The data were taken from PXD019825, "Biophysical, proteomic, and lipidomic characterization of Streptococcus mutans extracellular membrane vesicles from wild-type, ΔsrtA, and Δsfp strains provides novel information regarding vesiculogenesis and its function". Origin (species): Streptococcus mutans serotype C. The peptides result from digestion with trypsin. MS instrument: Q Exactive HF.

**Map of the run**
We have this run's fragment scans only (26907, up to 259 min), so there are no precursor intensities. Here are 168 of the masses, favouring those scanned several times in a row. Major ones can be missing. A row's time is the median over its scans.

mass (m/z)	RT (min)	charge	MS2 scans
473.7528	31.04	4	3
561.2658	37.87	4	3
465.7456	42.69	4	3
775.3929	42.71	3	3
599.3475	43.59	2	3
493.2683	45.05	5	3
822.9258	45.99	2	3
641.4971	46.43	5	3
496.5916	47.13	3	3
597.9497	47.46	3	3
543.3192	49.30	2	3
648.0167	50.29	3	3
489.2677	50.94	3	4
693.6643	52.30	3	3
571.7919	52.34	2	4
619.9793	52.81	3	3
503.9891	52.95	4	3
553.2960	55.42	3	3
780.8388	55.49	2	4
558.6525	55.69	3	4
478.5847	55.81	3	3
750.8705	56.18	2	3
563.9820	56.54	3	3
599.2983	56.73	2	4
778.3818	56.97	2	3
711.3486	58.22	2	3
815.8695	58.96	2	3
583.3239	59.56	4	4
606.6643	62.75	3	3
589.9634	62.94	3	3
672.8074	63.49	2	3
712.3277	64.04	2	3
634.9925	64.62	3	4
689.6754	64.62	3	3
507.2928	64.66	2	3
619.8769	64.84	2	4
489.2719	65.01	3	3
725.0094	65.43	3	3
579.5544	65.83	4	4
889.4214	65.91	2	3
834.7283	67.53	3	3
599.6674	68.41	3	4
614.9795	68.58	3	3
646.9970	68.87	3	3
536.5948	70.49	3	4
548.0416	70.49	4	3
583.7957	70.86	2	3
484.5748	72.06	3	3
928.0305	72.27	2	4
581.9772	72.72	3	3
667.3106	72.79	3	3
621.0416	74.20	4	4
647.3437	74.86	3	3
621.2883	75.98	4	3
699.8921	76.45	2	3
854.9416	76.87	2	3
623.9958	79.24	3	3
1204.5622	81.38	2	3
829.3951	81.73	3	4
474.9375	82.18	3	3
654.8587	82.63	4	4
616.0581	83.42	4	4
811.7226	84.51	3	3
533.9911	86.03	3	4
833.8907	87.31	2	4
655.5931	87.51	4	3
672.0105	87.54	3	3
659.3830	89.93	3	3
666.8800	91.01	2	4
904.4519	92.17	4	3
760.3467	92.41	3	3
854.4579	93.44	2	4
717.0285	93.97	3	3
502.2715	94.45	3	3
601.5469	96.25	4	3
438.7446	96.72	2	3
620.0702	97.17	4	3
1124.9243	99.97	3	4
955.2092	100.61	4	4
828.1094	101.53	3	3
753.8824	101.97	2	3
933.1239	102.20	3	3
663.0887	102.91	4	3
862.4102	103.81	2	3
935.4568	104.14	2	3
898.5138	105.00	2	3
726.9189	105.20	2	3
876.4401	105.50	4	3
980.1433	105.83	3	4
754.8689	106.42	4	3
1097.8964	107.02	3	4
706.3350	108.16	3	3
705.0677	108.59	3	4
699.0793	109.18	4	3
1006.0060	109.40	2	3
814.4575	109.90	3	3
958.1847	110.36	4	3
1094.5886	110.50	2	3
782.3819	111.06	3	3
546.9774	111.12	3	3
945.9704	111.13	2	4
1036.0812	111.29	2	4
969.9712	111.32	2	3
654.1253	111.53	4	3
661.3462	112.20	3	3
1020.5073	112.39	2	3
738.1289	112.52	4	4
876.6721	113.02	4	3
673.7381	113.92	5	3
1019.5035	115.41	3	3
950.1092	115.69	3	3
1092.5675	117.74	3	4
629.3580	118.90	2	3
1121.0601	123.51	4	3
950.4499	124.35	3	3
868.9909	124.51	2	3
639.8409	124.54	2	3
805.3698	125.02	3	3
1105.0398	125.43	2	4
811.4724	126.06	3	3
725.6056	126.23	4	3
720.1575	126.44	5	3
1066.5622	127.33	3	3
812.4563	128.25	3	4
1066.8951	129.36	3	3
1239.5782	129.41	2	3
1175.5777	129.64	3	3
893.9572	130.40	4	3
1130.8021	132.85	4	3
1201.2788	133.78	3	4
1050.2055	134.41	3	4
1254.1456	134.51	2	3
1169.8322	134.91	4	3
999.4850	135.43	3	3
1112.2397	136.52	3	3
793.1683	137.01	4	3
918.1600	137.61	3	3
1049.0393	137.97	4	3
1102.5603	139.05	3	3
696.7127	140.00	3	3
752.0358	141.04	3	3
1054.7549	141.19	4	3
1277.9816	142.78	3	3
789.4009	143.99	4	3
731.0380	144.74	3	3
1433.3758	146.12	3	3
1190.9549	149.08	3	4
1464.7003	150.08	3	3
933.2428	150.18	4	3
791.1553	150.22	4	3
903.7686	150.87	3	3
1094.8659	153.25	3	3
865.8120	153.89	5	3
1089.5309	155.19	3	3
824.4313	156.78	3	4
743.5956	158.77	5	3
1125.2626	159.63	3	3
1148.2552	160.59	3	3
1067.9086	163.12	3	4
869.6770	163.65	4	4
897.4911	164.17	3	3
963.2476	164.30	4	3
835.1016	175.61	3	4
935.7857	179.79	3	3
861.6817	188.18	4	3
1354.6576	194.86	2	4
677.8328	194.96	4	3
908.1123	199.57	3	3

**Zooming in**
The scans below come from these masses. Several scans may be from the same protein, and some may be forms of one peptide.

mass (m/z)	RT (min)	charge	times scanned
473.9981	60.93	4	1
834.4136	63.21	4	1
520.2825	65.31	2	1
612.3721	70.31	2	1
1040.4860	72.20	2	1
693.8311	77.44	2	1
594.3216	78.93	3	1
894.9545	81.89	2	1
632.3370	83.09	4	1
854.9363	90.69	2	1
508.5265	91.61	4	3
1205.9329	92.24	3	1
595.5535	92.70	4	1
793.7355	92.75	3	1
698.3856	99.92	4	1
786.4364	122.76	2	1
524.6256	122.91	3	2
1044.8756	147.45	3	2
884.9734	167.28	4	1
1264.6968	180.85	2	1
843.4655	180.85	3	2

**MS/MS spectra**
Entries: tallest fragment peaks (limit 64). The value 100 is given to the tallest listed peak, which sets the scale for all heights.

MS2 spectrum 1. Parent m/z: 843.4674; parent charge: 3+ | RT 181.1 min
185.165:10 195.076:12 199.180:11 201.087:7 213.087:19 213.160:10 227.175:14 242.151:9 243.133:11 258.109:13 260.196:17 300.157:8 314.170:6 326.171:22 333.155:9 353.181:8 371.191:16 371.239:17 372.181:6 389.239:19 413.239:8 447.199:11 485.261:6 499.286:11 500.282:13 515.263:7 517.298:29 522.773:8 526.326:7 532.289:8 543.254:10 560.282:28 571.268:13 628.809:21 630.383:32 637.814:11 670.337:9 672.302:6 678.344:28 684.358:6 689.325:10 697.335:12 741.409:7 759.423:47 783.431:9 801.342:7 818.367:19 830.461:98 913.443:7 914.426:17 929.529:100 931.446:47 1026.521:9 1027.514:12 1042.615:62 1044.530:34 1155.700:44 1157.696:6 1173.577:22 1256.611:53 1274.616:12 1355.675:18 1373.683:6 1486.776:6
What each peak is: 260.196 y2 +LK; 389.239 y3 +E; 517.298 y4 +Q; 630.383 y5 +I; 759.423 y6 +E; 830.461 y7 +A; 929.529 y8 +V; 1042.615 y9 +L; 1155.700 y10 +L; 333.155 b3 +FGQ; 447.199 b4 +N; 560.282 b5 +I; 689.325 b6 +E; 818.367 b7 +E; 931.446 b8 +L; 1044.530 b9 +L; 1173.577 b10 +E; 1274.616 b11 +T; 1373.683 b12 +V; 1486.776 b13 +L; 499.286 y4-18; 741.409 y6-18; 543.254 b5-17; 672.302 b6-17; 801.342 b7-17; 913.443 b8-18; 914.426 b8-17; 1026.521 b9-18; 1027.514 b9-17; 1256.611 b11-18; 1355.675 b12-18; 532.289 a5; 185.165 internal VL-28; 199.180 internal LL-28; 201.087 internal AE; 213.160 internal VL; 227.175 internal LL; 242.151 internal IQ; 243.133 internal IE; 258.109 internal QE; 300.157 internal VAE; 314.170 internal AEI; 353.181 internal EIQ-18; 371.191 internal EIQ; 413.239 internal LVAE; 485.261 internal IEEL
Top candidate: FGQNIEELLETVLLVAEIQELK
Chance of being right: 99%

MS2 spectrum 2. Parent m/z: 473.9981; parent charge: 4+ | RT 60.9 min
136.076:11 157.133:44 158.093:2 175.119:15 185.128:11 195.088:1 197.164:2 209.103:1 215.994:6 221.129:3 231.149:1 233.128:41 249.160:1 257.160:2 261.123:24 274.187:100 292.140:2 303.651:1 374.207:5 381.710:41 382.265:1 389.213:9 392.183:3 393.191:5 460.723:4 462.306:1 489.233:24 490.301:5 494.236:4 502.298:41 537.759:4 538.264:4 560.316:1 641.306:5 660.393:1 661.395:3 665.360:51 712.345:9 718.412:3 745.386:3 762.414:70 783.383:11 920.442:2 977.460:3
What each peak is: 175.119 y1 +R; 393.191 y3 +SM; 494.236 y4 +T; 641.306 y5 +F; 712.345 y6 +A; 783.383 y7 +A; 920.442 y8 +H; 460.723 y8^2; 977.460 y9 +G; 489.233 y9^2; 537.759 y10^2 +P; 490.301 b4; 718.412 b6 +LD; 158.093 y1-17; 462.306 a4; 538.264 y10^2 M+1
Top candidate: KITFLDTPGHAAFTSMR
Chance of being right: 99%

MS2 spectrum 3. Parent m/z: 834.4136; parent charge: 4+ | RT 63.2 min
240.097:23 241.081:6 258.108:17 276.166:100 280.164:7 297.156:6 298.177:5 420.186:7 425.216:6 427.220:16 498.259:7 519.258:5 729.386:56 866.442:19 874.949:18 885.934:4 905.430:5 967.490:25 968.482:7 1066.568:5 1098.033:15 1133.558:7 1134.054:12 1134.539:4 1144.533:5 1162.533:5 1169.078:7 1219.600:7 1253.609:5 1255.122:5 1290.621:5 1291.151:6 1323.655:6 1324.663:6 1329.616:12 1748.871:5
What each peak is: no assignments
Top candidate: no confident match

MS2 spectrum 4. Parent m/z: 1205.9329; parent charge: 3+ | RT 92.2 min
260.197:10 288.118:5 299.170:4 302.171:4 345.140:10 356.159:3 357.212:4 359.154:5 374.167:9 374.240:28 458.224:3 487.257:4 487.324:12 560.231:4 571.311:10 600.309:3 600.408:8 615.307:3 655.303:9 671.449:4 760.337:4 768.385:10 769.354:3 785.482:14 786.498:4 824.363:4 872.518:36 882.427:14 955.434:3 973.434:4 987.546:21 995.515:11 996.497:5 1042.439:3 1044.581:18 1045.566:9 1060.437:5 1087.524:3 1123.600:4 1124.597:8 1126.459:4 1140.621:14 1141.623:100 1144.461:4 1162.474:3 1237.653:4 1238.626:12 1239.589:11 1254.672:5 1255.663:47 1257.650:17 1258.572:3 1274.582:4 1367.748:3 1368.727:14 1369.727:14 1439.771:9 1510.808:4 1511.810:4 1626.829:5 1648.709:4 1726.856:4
What each peak is: no assignments
Top candidate: not identified

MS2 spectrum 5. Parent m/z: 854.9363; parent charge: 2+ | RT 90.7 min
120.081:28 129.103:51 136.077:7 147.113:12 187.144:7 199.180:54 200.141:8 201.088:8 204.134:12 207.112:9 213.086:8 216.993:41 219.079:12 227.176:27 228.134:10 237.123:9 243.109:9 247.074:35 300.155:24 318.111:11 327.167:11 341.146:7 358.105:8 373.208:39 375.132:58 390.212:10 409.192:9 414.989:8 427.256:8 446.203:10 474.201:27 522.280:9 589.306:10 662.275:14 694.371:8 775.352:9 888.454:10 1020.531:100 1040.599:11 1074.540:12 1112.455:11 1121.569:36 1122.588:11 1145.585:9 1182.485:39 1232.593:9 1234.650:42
What each peak is: 147.113 y1 +K; 694.371 y6; 1020.531 y9 +PQT; 1121.569 y10 +T; 1234.650 y11 +L; 247.074 b2 +DM; 318.111 b3 +A; 375.132 b4 +G; 474.201 b5 +V; 129.103 y1-18; 219.079 a2; 446.203 a5; 228.134 internal AGV; 327.167 internal TPQ; 662.275 internal PQTGYD; 136.077 Y immonium
Top candidate: DMAGVLTPQTGYDLVK via the M+1 peak
Chance of being right: 99%

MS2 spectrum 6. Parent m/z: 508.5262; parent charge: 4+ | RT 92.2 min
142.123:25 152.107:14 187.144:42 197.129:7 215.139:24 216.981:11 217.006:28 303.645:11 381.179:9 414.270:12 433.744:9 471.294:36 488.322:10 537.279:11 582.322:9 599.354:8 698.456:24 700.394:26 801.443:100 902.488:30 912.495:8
What each peak is: 537.279 y9^2; 215.139 b2 +LT; 700.394 b7; 197.129 b2-18; 187.144 a2
Top candidate: LTLSDLGRTIKEEAEQAR via the M+1 peak
Chance of being right: 55%
Other candidates: HMHLFSPPADLSPLILSR, probability 15%

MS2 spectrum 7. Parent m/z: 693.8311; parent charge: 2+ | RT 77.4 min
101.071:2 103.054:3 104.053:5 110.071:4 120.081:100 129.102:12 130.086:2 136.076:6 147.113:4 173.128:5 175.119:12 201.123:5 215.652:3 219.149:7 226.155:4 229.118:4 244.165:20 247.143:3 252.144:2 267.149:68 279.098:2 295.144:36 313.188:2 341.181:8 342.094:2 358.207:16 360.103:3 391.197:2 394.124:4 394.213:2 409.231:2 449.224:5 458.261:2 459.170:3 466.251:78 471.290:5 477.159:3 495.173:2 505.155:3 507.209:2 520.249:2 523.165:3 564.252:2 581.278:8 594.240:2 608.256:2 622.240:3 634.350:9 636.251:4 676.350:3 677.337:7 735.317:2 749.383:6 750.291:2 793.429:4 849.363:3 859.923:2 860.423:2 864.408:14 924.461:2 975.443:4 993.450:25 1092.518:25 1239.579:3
What each peak is: 147.113 y1 +K; 244.165 y2 +P; 358.207 y3 +N; 471.290 y4 +L; 634.350 y5 +Y; 749.383 y6 +D; 864.408 y7 +D; 993.450 y8 +E; 1092.518 y9 +V; 1239.579 y10 +F; 295.144 b2 +FF; 394.213 b3 +V; 129.102 y1-18; 130.086 y1-17; 226.155 y2-18; 341.181 y3-17; 975.443 y8-18; 267.149 a2; 201.123 internal VE-28; 219.149 internal FV-28; 229.118 internal VE; 247.143 internal FV; 279.098 internal DY; 342.094 internal EDD-18; 360.103 internal EDD; 391.197 internal YLN; 394.124 internal DDY; 459.170 internal VEDD; 507.209 internal DDYL; 523.165 internal EDDY; 120.081 F immonium; 136.076 Y immonium
Top candidate: FFVEDDYLNPK
Chance of being right: 99%

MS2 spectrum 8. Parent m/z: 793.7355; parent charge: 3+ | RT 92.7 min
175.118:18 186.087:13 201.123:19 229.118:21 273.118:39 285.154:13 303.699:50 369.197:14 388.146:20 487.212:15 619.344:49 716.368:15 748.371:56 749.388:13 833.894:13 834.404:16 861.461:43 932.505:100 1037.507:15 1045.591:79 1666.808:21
What each peak is: 175.118 y1 +R; 369.197 y3 +GH; 619.344 y5 +HL; 748.371 y6 +E; 861.461 y7 +I; 932.505 y8 +A; 1045.591 y9 +I; 1666.808 y14; 229.118 b2 +ID; 201.123 a2; 186.087 internal GQ; 273.118 internal SGQ; 285.154 internal GQV; 388.146 internal DSGQ
Top candidate: IDSGQVIYDDEVIAIEHLGHR
Chance of being right: 90%

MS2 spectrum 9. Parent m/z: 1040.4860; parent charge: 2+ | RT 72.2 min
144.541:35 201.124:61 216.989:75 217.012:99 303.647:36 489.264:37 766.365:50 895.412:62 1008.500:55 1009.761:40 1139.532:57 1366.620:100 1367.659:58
What each peak is: 489.264 y4; 766.365 y6 +NY; 895.412 y7 +E; 1008.500 y8 +I; 1139.532 y9 +M; 201.124 a2
Top candidate: EVGNGQEGGLMIENYNDIK
Chance of being right: 90%

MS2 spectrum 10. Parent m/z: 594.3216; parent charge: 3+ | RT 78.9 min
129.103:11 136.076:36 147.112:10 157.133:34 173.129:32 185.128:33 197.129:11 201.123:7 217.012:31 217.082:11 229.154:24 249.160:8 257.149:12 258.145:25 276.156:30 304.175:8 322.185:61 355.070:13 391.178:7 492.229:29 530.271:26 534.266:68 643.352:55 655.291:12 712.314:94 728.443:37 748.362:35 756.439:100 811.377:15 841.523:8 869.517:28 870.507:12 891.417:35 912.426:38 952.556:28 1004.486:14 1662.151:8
What each peak is: 147.112 y1 +K; 276.156 y2 +E; 391.178 y3 +D; 492.229 y4 +T; 655.291 y5 +Y; 712.314 y6 +G; 811.377 y7 +V; 912.426 y8 +T; 304.175 b2 +FR; 530.271 b4 +PE; 643.352 b5 +L; 322.185 b5^2; 756.439 b6 +L; 869.517 b7 +I; 129.103 y1-18; 258.145 y2-18; 952.556 b8-18; 728.443 a6; 841.523 a7; 173.129 internal TV-28; 201.123 internal TV; 217.082 internal TD; 136.076 Y immonium
Top candidate: FRPELLITVGYTDEK
Chance of being right: 99%

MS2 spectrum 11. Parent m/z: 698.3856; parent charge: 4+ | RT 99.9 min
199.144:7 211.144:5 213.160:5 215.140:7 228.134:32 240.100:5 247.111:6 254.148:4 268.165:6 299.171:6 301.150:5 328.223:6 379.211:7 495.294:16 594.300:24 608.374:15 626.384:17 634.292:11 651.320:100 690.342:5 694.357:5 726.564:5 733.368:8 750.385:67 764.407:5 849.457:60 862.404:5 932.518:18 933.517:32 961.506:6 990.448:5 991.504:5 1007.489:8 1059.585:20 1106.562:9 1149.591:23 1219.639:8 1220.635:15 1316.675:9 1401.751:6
What each peak is: 379.211 y3 +FGR; 594.300 y5 +NT; 651.320 y6 +G; 750.385 y7 +V; 849.457 y8 +V; 1059.585 y10 +PI; 1401.751 y13 +VQD; 228.134 b3 +GAV; 299.171 b4 +A; 626.384 b7 +TLL; 634.292 y6-17; 733.368 y7-17; 495.294 b6-18; 608.374 b7-18; 199.144 internal VV; 211.144 internal PI; 213.160 internal LV; 215.140 internal TL; 328.223 internal TLL
Top candidate: GAVATLLVQQGTLHVQDPIVVGNTFGR
Chance of being right: 90%

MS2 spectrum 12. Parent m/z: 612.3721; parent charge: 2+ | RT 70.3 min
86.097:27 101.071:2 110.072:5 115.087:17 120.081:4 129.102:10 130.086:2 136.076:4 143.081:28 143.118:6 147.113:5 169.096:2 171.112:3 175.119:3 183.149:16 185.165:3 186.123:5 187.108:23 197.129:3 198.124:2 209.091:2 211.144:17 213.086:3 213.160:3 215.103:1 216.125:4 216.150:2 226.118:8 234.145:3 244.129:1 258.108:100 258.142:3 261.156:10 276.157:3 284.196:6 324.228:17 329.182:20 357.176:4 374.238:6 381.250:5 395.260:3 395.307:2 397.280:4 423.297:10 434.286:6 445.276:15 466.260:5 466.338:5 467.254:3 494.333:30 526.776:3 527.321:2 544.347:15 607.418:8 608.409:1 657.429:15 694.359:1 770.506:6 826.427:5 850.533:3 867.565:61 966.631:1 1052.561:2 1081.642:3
What each peak is: 147.113 y1 +K; 261.156 y2 +N; 374.238 y3 +I; 445.276 y4 +A; 544.347 y5 +V; 657.429 y6 +I; 770.506 y7 +I; 867.565 y8 +P; 434.286 y8^2; 966.631 y9 +V; 143.081 b2 +AA; 258.108 b3 +D; 357.176 b4 +V; 129.102 y1-18; 130.086 y1-17; 244.129 y2-17; 527.321 y5-17; 850.533 y8-17; 115.087 a2; 329.182 a4; 143.118 internal VA-28; 171.112 internal VA; 183.149 internal PI-28; 185.165 internal IV-28; 187.108 internal DV-28; 197.129 internal VP; 211.144 internal PI; 213.160 internal IV; 215.103 internal DV; 284.196 internal IVA; 324.228 internal PII; 397.280 internal IIVA; 423.297 internal VPII; 494.333 internal PIIVA; 607.418 internal PIIVAI; 86.097 L/I immonium
Top candidate: AADVPIIVAINK
Chance of being right: 99%

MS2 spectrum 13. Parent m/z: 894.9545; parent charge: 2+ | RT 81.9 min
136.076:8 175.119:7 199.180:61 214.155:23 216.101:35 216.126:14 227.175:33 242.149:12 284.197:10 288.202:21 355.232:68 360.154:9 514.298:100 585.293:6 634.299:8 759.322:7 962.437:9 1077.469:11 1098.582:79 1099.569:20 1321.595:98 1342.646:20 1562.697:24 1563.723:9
What each peak is: 175.119 y1 +R; 288.202 y2 +L; 514.298 y4 +PE; 1098.582 y10; 1342.646 y12 +DE; 227.175 b2 +II; 284.197 b3 +G; 199.180 a2; 136.076 Y immonium
Top candidate: IIGYDEPTSALDPELR
Chance of being right: 90%

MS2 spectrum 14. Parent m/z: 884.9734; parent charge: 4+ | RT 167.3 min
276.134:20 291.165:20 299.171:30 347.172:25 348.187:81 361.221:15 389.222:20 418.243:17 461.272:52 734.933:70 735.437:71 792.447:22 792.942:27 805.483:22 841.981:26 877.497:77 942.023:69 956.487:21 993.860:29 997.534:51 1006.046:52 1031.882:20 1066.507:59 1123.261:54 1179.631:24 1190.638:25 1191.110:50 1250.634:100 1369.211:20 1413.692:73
What each peak is: no assignments
Top candidate: not identified

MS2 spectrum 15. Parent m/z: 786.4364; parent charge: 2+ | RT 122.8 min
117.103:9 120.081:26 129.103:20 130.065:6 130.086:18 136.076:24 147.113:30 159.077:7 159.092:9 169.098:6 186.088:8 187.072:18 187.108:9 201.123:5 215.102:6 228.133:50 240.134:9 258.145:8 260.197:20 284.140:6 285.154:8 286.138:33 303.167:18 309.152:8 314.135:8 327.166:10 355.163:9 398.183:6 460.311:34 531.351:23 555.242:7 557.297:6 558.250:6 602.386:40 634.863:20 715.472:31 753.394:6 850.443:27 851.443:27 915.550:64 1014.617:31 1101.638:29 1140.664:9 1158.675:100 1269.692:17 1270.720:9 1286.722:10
What each peak is: 147.113 y1 +K; 260.197 y2 +L; 460.311 y4 +SL; 531.351 y5 +A; 602.386 y6 +A; 715.472 y7 +L; 915.550 y9 +EA; 1014.617 y10 +V; 1101.638 y11 +S; 1158.675 y12 +G; 1286.722 y13 +Q; 187.072 b2 +AD; 286.138 b3 +V; 558.250 b6 +QGS; 129.103 y1-18; 130.086 y1-17; 1140.664 y12-18; 1269.692 y13-17; 634.863 y13-18^2; 159.077 a2; 258.145 a3; 169.098 internal SV-18; 186.088 internal QG; 187.108 internal SV; 201.123 internal SL; 215.102 internal DV; 228.133 internal VQ; 285.154 internal VQG
Top candidate: ADVQGSVEALAASLLK
Chance of being right: 99%

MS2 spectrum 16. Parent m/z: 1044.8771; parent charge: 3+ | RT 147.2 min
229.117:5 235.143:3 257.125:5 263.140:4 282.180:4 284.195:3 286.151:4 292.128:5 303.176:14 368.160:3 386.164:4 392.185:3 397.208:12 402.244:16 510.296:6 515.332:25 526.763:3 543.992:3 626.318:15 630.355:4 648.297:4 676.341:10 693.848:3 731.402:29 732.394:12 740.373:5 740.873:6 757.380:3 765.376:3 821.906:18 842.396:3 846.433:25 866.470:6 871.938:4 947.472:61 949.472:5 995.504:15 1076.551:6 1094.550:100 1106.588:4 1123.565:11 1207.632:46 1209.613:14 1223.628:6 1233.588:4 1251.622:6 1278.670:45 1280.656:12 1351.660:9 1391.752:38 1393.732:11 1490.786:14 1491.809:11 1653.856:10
What each peak is: 303.176 y2 +QR; 402.244 y3 +V; 515.332 y4 +L; 630.355 y5 +D; 731.402 y6 +T; 846.433 y7 +D; 947.472 y8 +T; 1094.550 y9 +F; 1207.632 y10 +L; 1278.670 y11 +A; 1391.752 y12 +I; 1653.856 y14 +YV; 229.117 b2 +DL; 397.208 b4 +PA; 510.296 b5 +L; 995.504 b9; 1223.628 b11 +VE; 1280.656 b12 +G; 1351.660 b13 +A; 676.341 b13^2; 740.373 b14^2 +Q; 821.906 b15^2 +Y; 286.151 y2-17; 1076.551 y9-18; 235.143 internal YV-28; 257.125 internal GAQ; 263.140 internal YV; 282.180 internal LPA; 284.195 internal VIA; 292.128 internal QY; 386.164 internal EGAQ; 740.873 b14^2 M+1
Top candidate: DLPALNKDQVEGAQYVIALFTDTDLVQR
Chance of being right: 99%

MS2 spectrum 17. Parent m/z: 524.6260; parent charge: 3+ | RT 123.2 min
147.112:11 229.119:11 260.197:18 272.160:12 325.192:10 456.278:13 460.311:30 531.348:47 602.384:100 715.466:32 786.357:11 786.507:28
The same neutral mass as scan 15, in a different charge state and at about the same time. Shared peaks include scan 15's y1, y2, y4, y5, y6 and y7.
What each peak is: 147.112 y1 +K; 260.197 y2 +L; 460.311 y4 +SL; 531.348 y5 +A; 602.384 y6 +A; 715.466 y7 +L; 786.507 y8 +A; 786.357 b8; 229.119 internal VE; 272.160 internal ASL
Top candidate: ADVQGSVEALAASLLK
Chance of being right: 90%

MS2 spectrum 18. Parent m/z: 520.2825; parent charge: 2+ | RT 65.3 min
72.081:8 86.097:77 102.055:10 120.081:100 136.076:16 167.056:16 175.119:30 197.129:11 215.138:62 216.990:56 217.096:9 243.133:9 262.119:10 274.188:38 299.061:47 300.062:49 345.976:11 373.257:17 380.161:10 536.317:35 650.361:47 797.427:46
What each peak is: 175.119 y1 +R; 274.188 y2 +V; 373.257 y3 +V; 536.317 y4 +Y; 650.361 y5 +N; 797.427 y6 +F; 243.133 b2 +EL; 102.055 a1; 215.138 a2; 262.119 internal FN; 72.081 V immonium; 86.097 L/I immonium; 120.081 F immonium; 136.076 Y immonium
Top candidate: ELFNYVVR
Chance of being right: 99%

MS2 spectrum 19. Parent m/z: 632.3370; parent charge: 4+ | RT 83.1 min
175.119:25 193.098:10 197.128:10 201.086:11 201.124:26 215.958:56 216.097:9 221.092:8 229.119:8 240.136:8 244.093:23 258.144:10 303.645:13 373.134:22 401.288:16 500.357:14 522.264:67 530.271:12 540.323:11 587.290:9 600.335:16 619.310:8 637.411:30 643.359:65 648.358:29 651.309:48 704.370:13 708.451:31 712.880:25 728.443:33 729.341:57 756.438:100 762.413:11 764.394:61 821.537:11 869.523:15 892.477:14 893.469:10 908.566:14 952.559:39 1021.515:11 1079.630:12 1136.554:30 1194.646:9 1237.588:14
Against scan 10, the neutral mass is about 745.38 Da heavier. Recurring here: that scan's b4, b5, b6 and b7. Shifted by that mass: that scan's y1 to 892.477 (y7 here), y2 to 1021.515 (y8 here), y3 to 1136.554 (y9 here), y4 to 1237.588 (y10 here).
What each peak is: 175.119 y1 +R; 522.264 y4 +PSY; 651.309 y5 +E; 764.394 y6 +I; 892.477 y7 +K; 1021.515 y8 +E; 1136.554 y9 +D; 1237.588 y10 +T; 619.310 y10^2; 729.341 y12^2 +GY; 530.271 b4; 643.359 b5 +L; 756.438 b6 +L; 869.523 b7 +I; 952.559 b8-18; 728.443 a6; 193.098 internal GY-28; 201.124 internal TV; 221.092 internal GY; 240.136 internal EK-18; 258.144 internal EK
Top candidate: FRPELLITVGYTDEKIEPSYR
Chance of being right: 99%

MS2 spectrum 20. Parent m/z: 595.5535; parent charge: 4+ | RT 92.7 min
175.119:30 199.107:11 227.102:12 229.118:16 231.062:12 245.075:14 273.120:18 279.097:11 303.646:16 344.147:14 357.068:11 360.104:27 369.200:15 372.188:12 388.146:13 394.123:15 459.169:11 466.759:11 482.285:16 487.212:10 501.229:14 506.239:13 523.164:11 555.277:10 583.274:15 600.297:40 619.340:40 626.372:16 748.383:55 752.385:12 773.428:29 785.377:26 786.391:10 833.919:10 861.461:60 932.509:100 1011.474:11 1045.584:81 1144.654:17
Same neutral mass as scan 8, at another charge and at about the same time. Recurring here: scan 8's b2, y1, y3, y5, y6, y7, y8 and y9.
What each peak is: 175.119 y1 +R; 369.200 y3 +GH; 482.285 y4 +L; 619.340 y5 +H; 748.383 y6 +E; 861.461 y7 +I; 932.509 y8 +A; 466.759 y8^2; 1045.584 y9 +I; 1144.654 y10 +V; 752.385 y13^2 +DDE; 833.919 y14^2 +Y; 229.118 b2 +ID; 501.229 b5 +SGQ; 600.297 b6 +V; 583.274 b6-17; 231.062 internal DD; 245.075 internal DE; 273.120 internal SGQ; 279.097 internal YD; 344.147 internal DEV; 360.104 internal DDE; 372.188 internal SGQV; 388.146 internal DSGQ; 394.123 internal YDD; 459.169 internal DDEV; 523.164 internal YDDE
Top candidate: IDSGQVIYDDEVIAIEHLGHR
Chance of being right: 99%

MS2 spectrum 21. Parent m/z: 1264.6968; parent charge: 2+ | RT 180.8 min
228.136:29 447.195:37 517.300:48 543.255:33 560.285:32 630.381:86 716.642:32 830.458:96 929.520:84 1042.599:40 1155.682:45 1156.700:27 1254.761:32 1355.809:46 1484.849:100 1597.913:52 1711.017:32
Same neutral mass as scan 1, in a different charge state and at about the same time. Recurring here: scan 1's b4, b5, y4, y5, y7, y8, y9 and y10.
What each peak is: 517.300 y4; 630.381 y5 +I; 830.458 y7 +AE; 929.520 y8 +V; 1042.599 y9 +L; 1155.682 y10 +L; 1254.761 y11 +V; 1355.809 y12 +T; 1484.849 y13 +E; 1597.913 y14 +L; 1711.017 y15 +L; 447.195 b4; 560.285 b5 +I; 543.255 b5-17
Top candidate: FGQNIEELLETVLLVAEIQELK
Chance of being right: 99%

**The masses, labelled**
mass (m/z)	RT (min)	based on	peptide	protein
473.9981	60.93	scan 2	KITFLDTPGHAAFTSMR	infB
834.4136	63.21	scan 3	unknown	-
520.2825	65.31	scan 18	ELFNYVVR	Gamma-glutamyl-gamma-aminobutyrate hydrolase family protein (A0AAX1K3U5)
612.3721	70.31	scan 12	AADVPIIVAINK	infB
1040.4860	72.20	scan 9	EVGNGQEGGLMIENYNDIK	infB
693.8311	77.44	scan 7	FFVEDDYLNPK	infB
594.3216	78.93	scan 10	FRPELLITVGYTDEK	Nitroreductase (Q8DTT3)
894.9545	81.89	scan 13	IIGYDEPTSALDPELR	Amino acid ABC transporter ATP-binding protein (A0AAX1K3Q5)
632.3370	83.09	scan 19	FRPELLITVGYTDEKIEPSYR	Nitroreductase (Q8DTT3)
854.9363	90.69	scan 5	DMAGVLTPQTGYDLVK via the M+1 peak	Oxaloacetate decarboxylase subunit alpha (A0AAX1K426)
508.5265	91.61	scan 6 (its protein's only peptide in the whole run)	LTLSDLGRTIKEEAEQAR via the M+1 peak (uncertain)	Dihydrolipoamide acetyltransferase component of pyruvate dehydrogenase complex (A0AAX1K3Q7), if the peptide is right (rests on one peptide)
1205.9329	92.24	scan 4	unknown	-
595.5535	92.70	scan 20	IDSGQVIYDDEVIAIEHLGHR	Amino acid ABC transporter ATP-binding protein (A0AAX1K3Q5)
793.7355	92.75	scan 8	IDSGQVIYDDEVIAIEHLGHR	Amino acid ABC transporter ATP-binding protein (A0AAX1K3Q5)
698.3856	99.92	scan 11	GAVATLLVQQGTLHVQDPIVVGNTFGR	infB
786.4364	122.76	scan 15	ADVQGSVEALAASLLK	infB
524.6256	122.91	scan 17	ADVQGSVEALAASLLK	infB
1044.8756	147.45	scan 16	DLPALNKDQVEGAQYVIALFTDTDLVQR	Nitroreductase (Q8DTT3)
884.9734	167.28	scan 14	unknown	-
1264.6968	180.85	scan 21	FGQNIEELLETVLLVAEIQELK	infB
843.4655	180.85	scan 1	FGQNIEELLETVLLVAEIQELK	infB

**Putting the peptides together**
- Scans 1, 2, 7, 9, 11, 12, 15, 17 and 21: 7 peptides of Translation initiation factor IF-2 (infB, Q8DVP9). These scans cover residues 404-414, 468-484, 517-528, 566-587, 608-634, 724-739 and 883-901 of its 916 residues.
- Scans 8, 13 and 20: 2 peptides of Amino acid ABC transporter ATP-binding protein (IGS65_002405, A0AAX1K3Q5). These scans cover residues 53-73 and 154-169 of its 209 residues.
- Scans 10, 16 and 19: 3 peptides of Nitroreductase (SMU_1240c, Q8DTT3). These scans cover residues 60-87 and 170-190 of its 200 residues.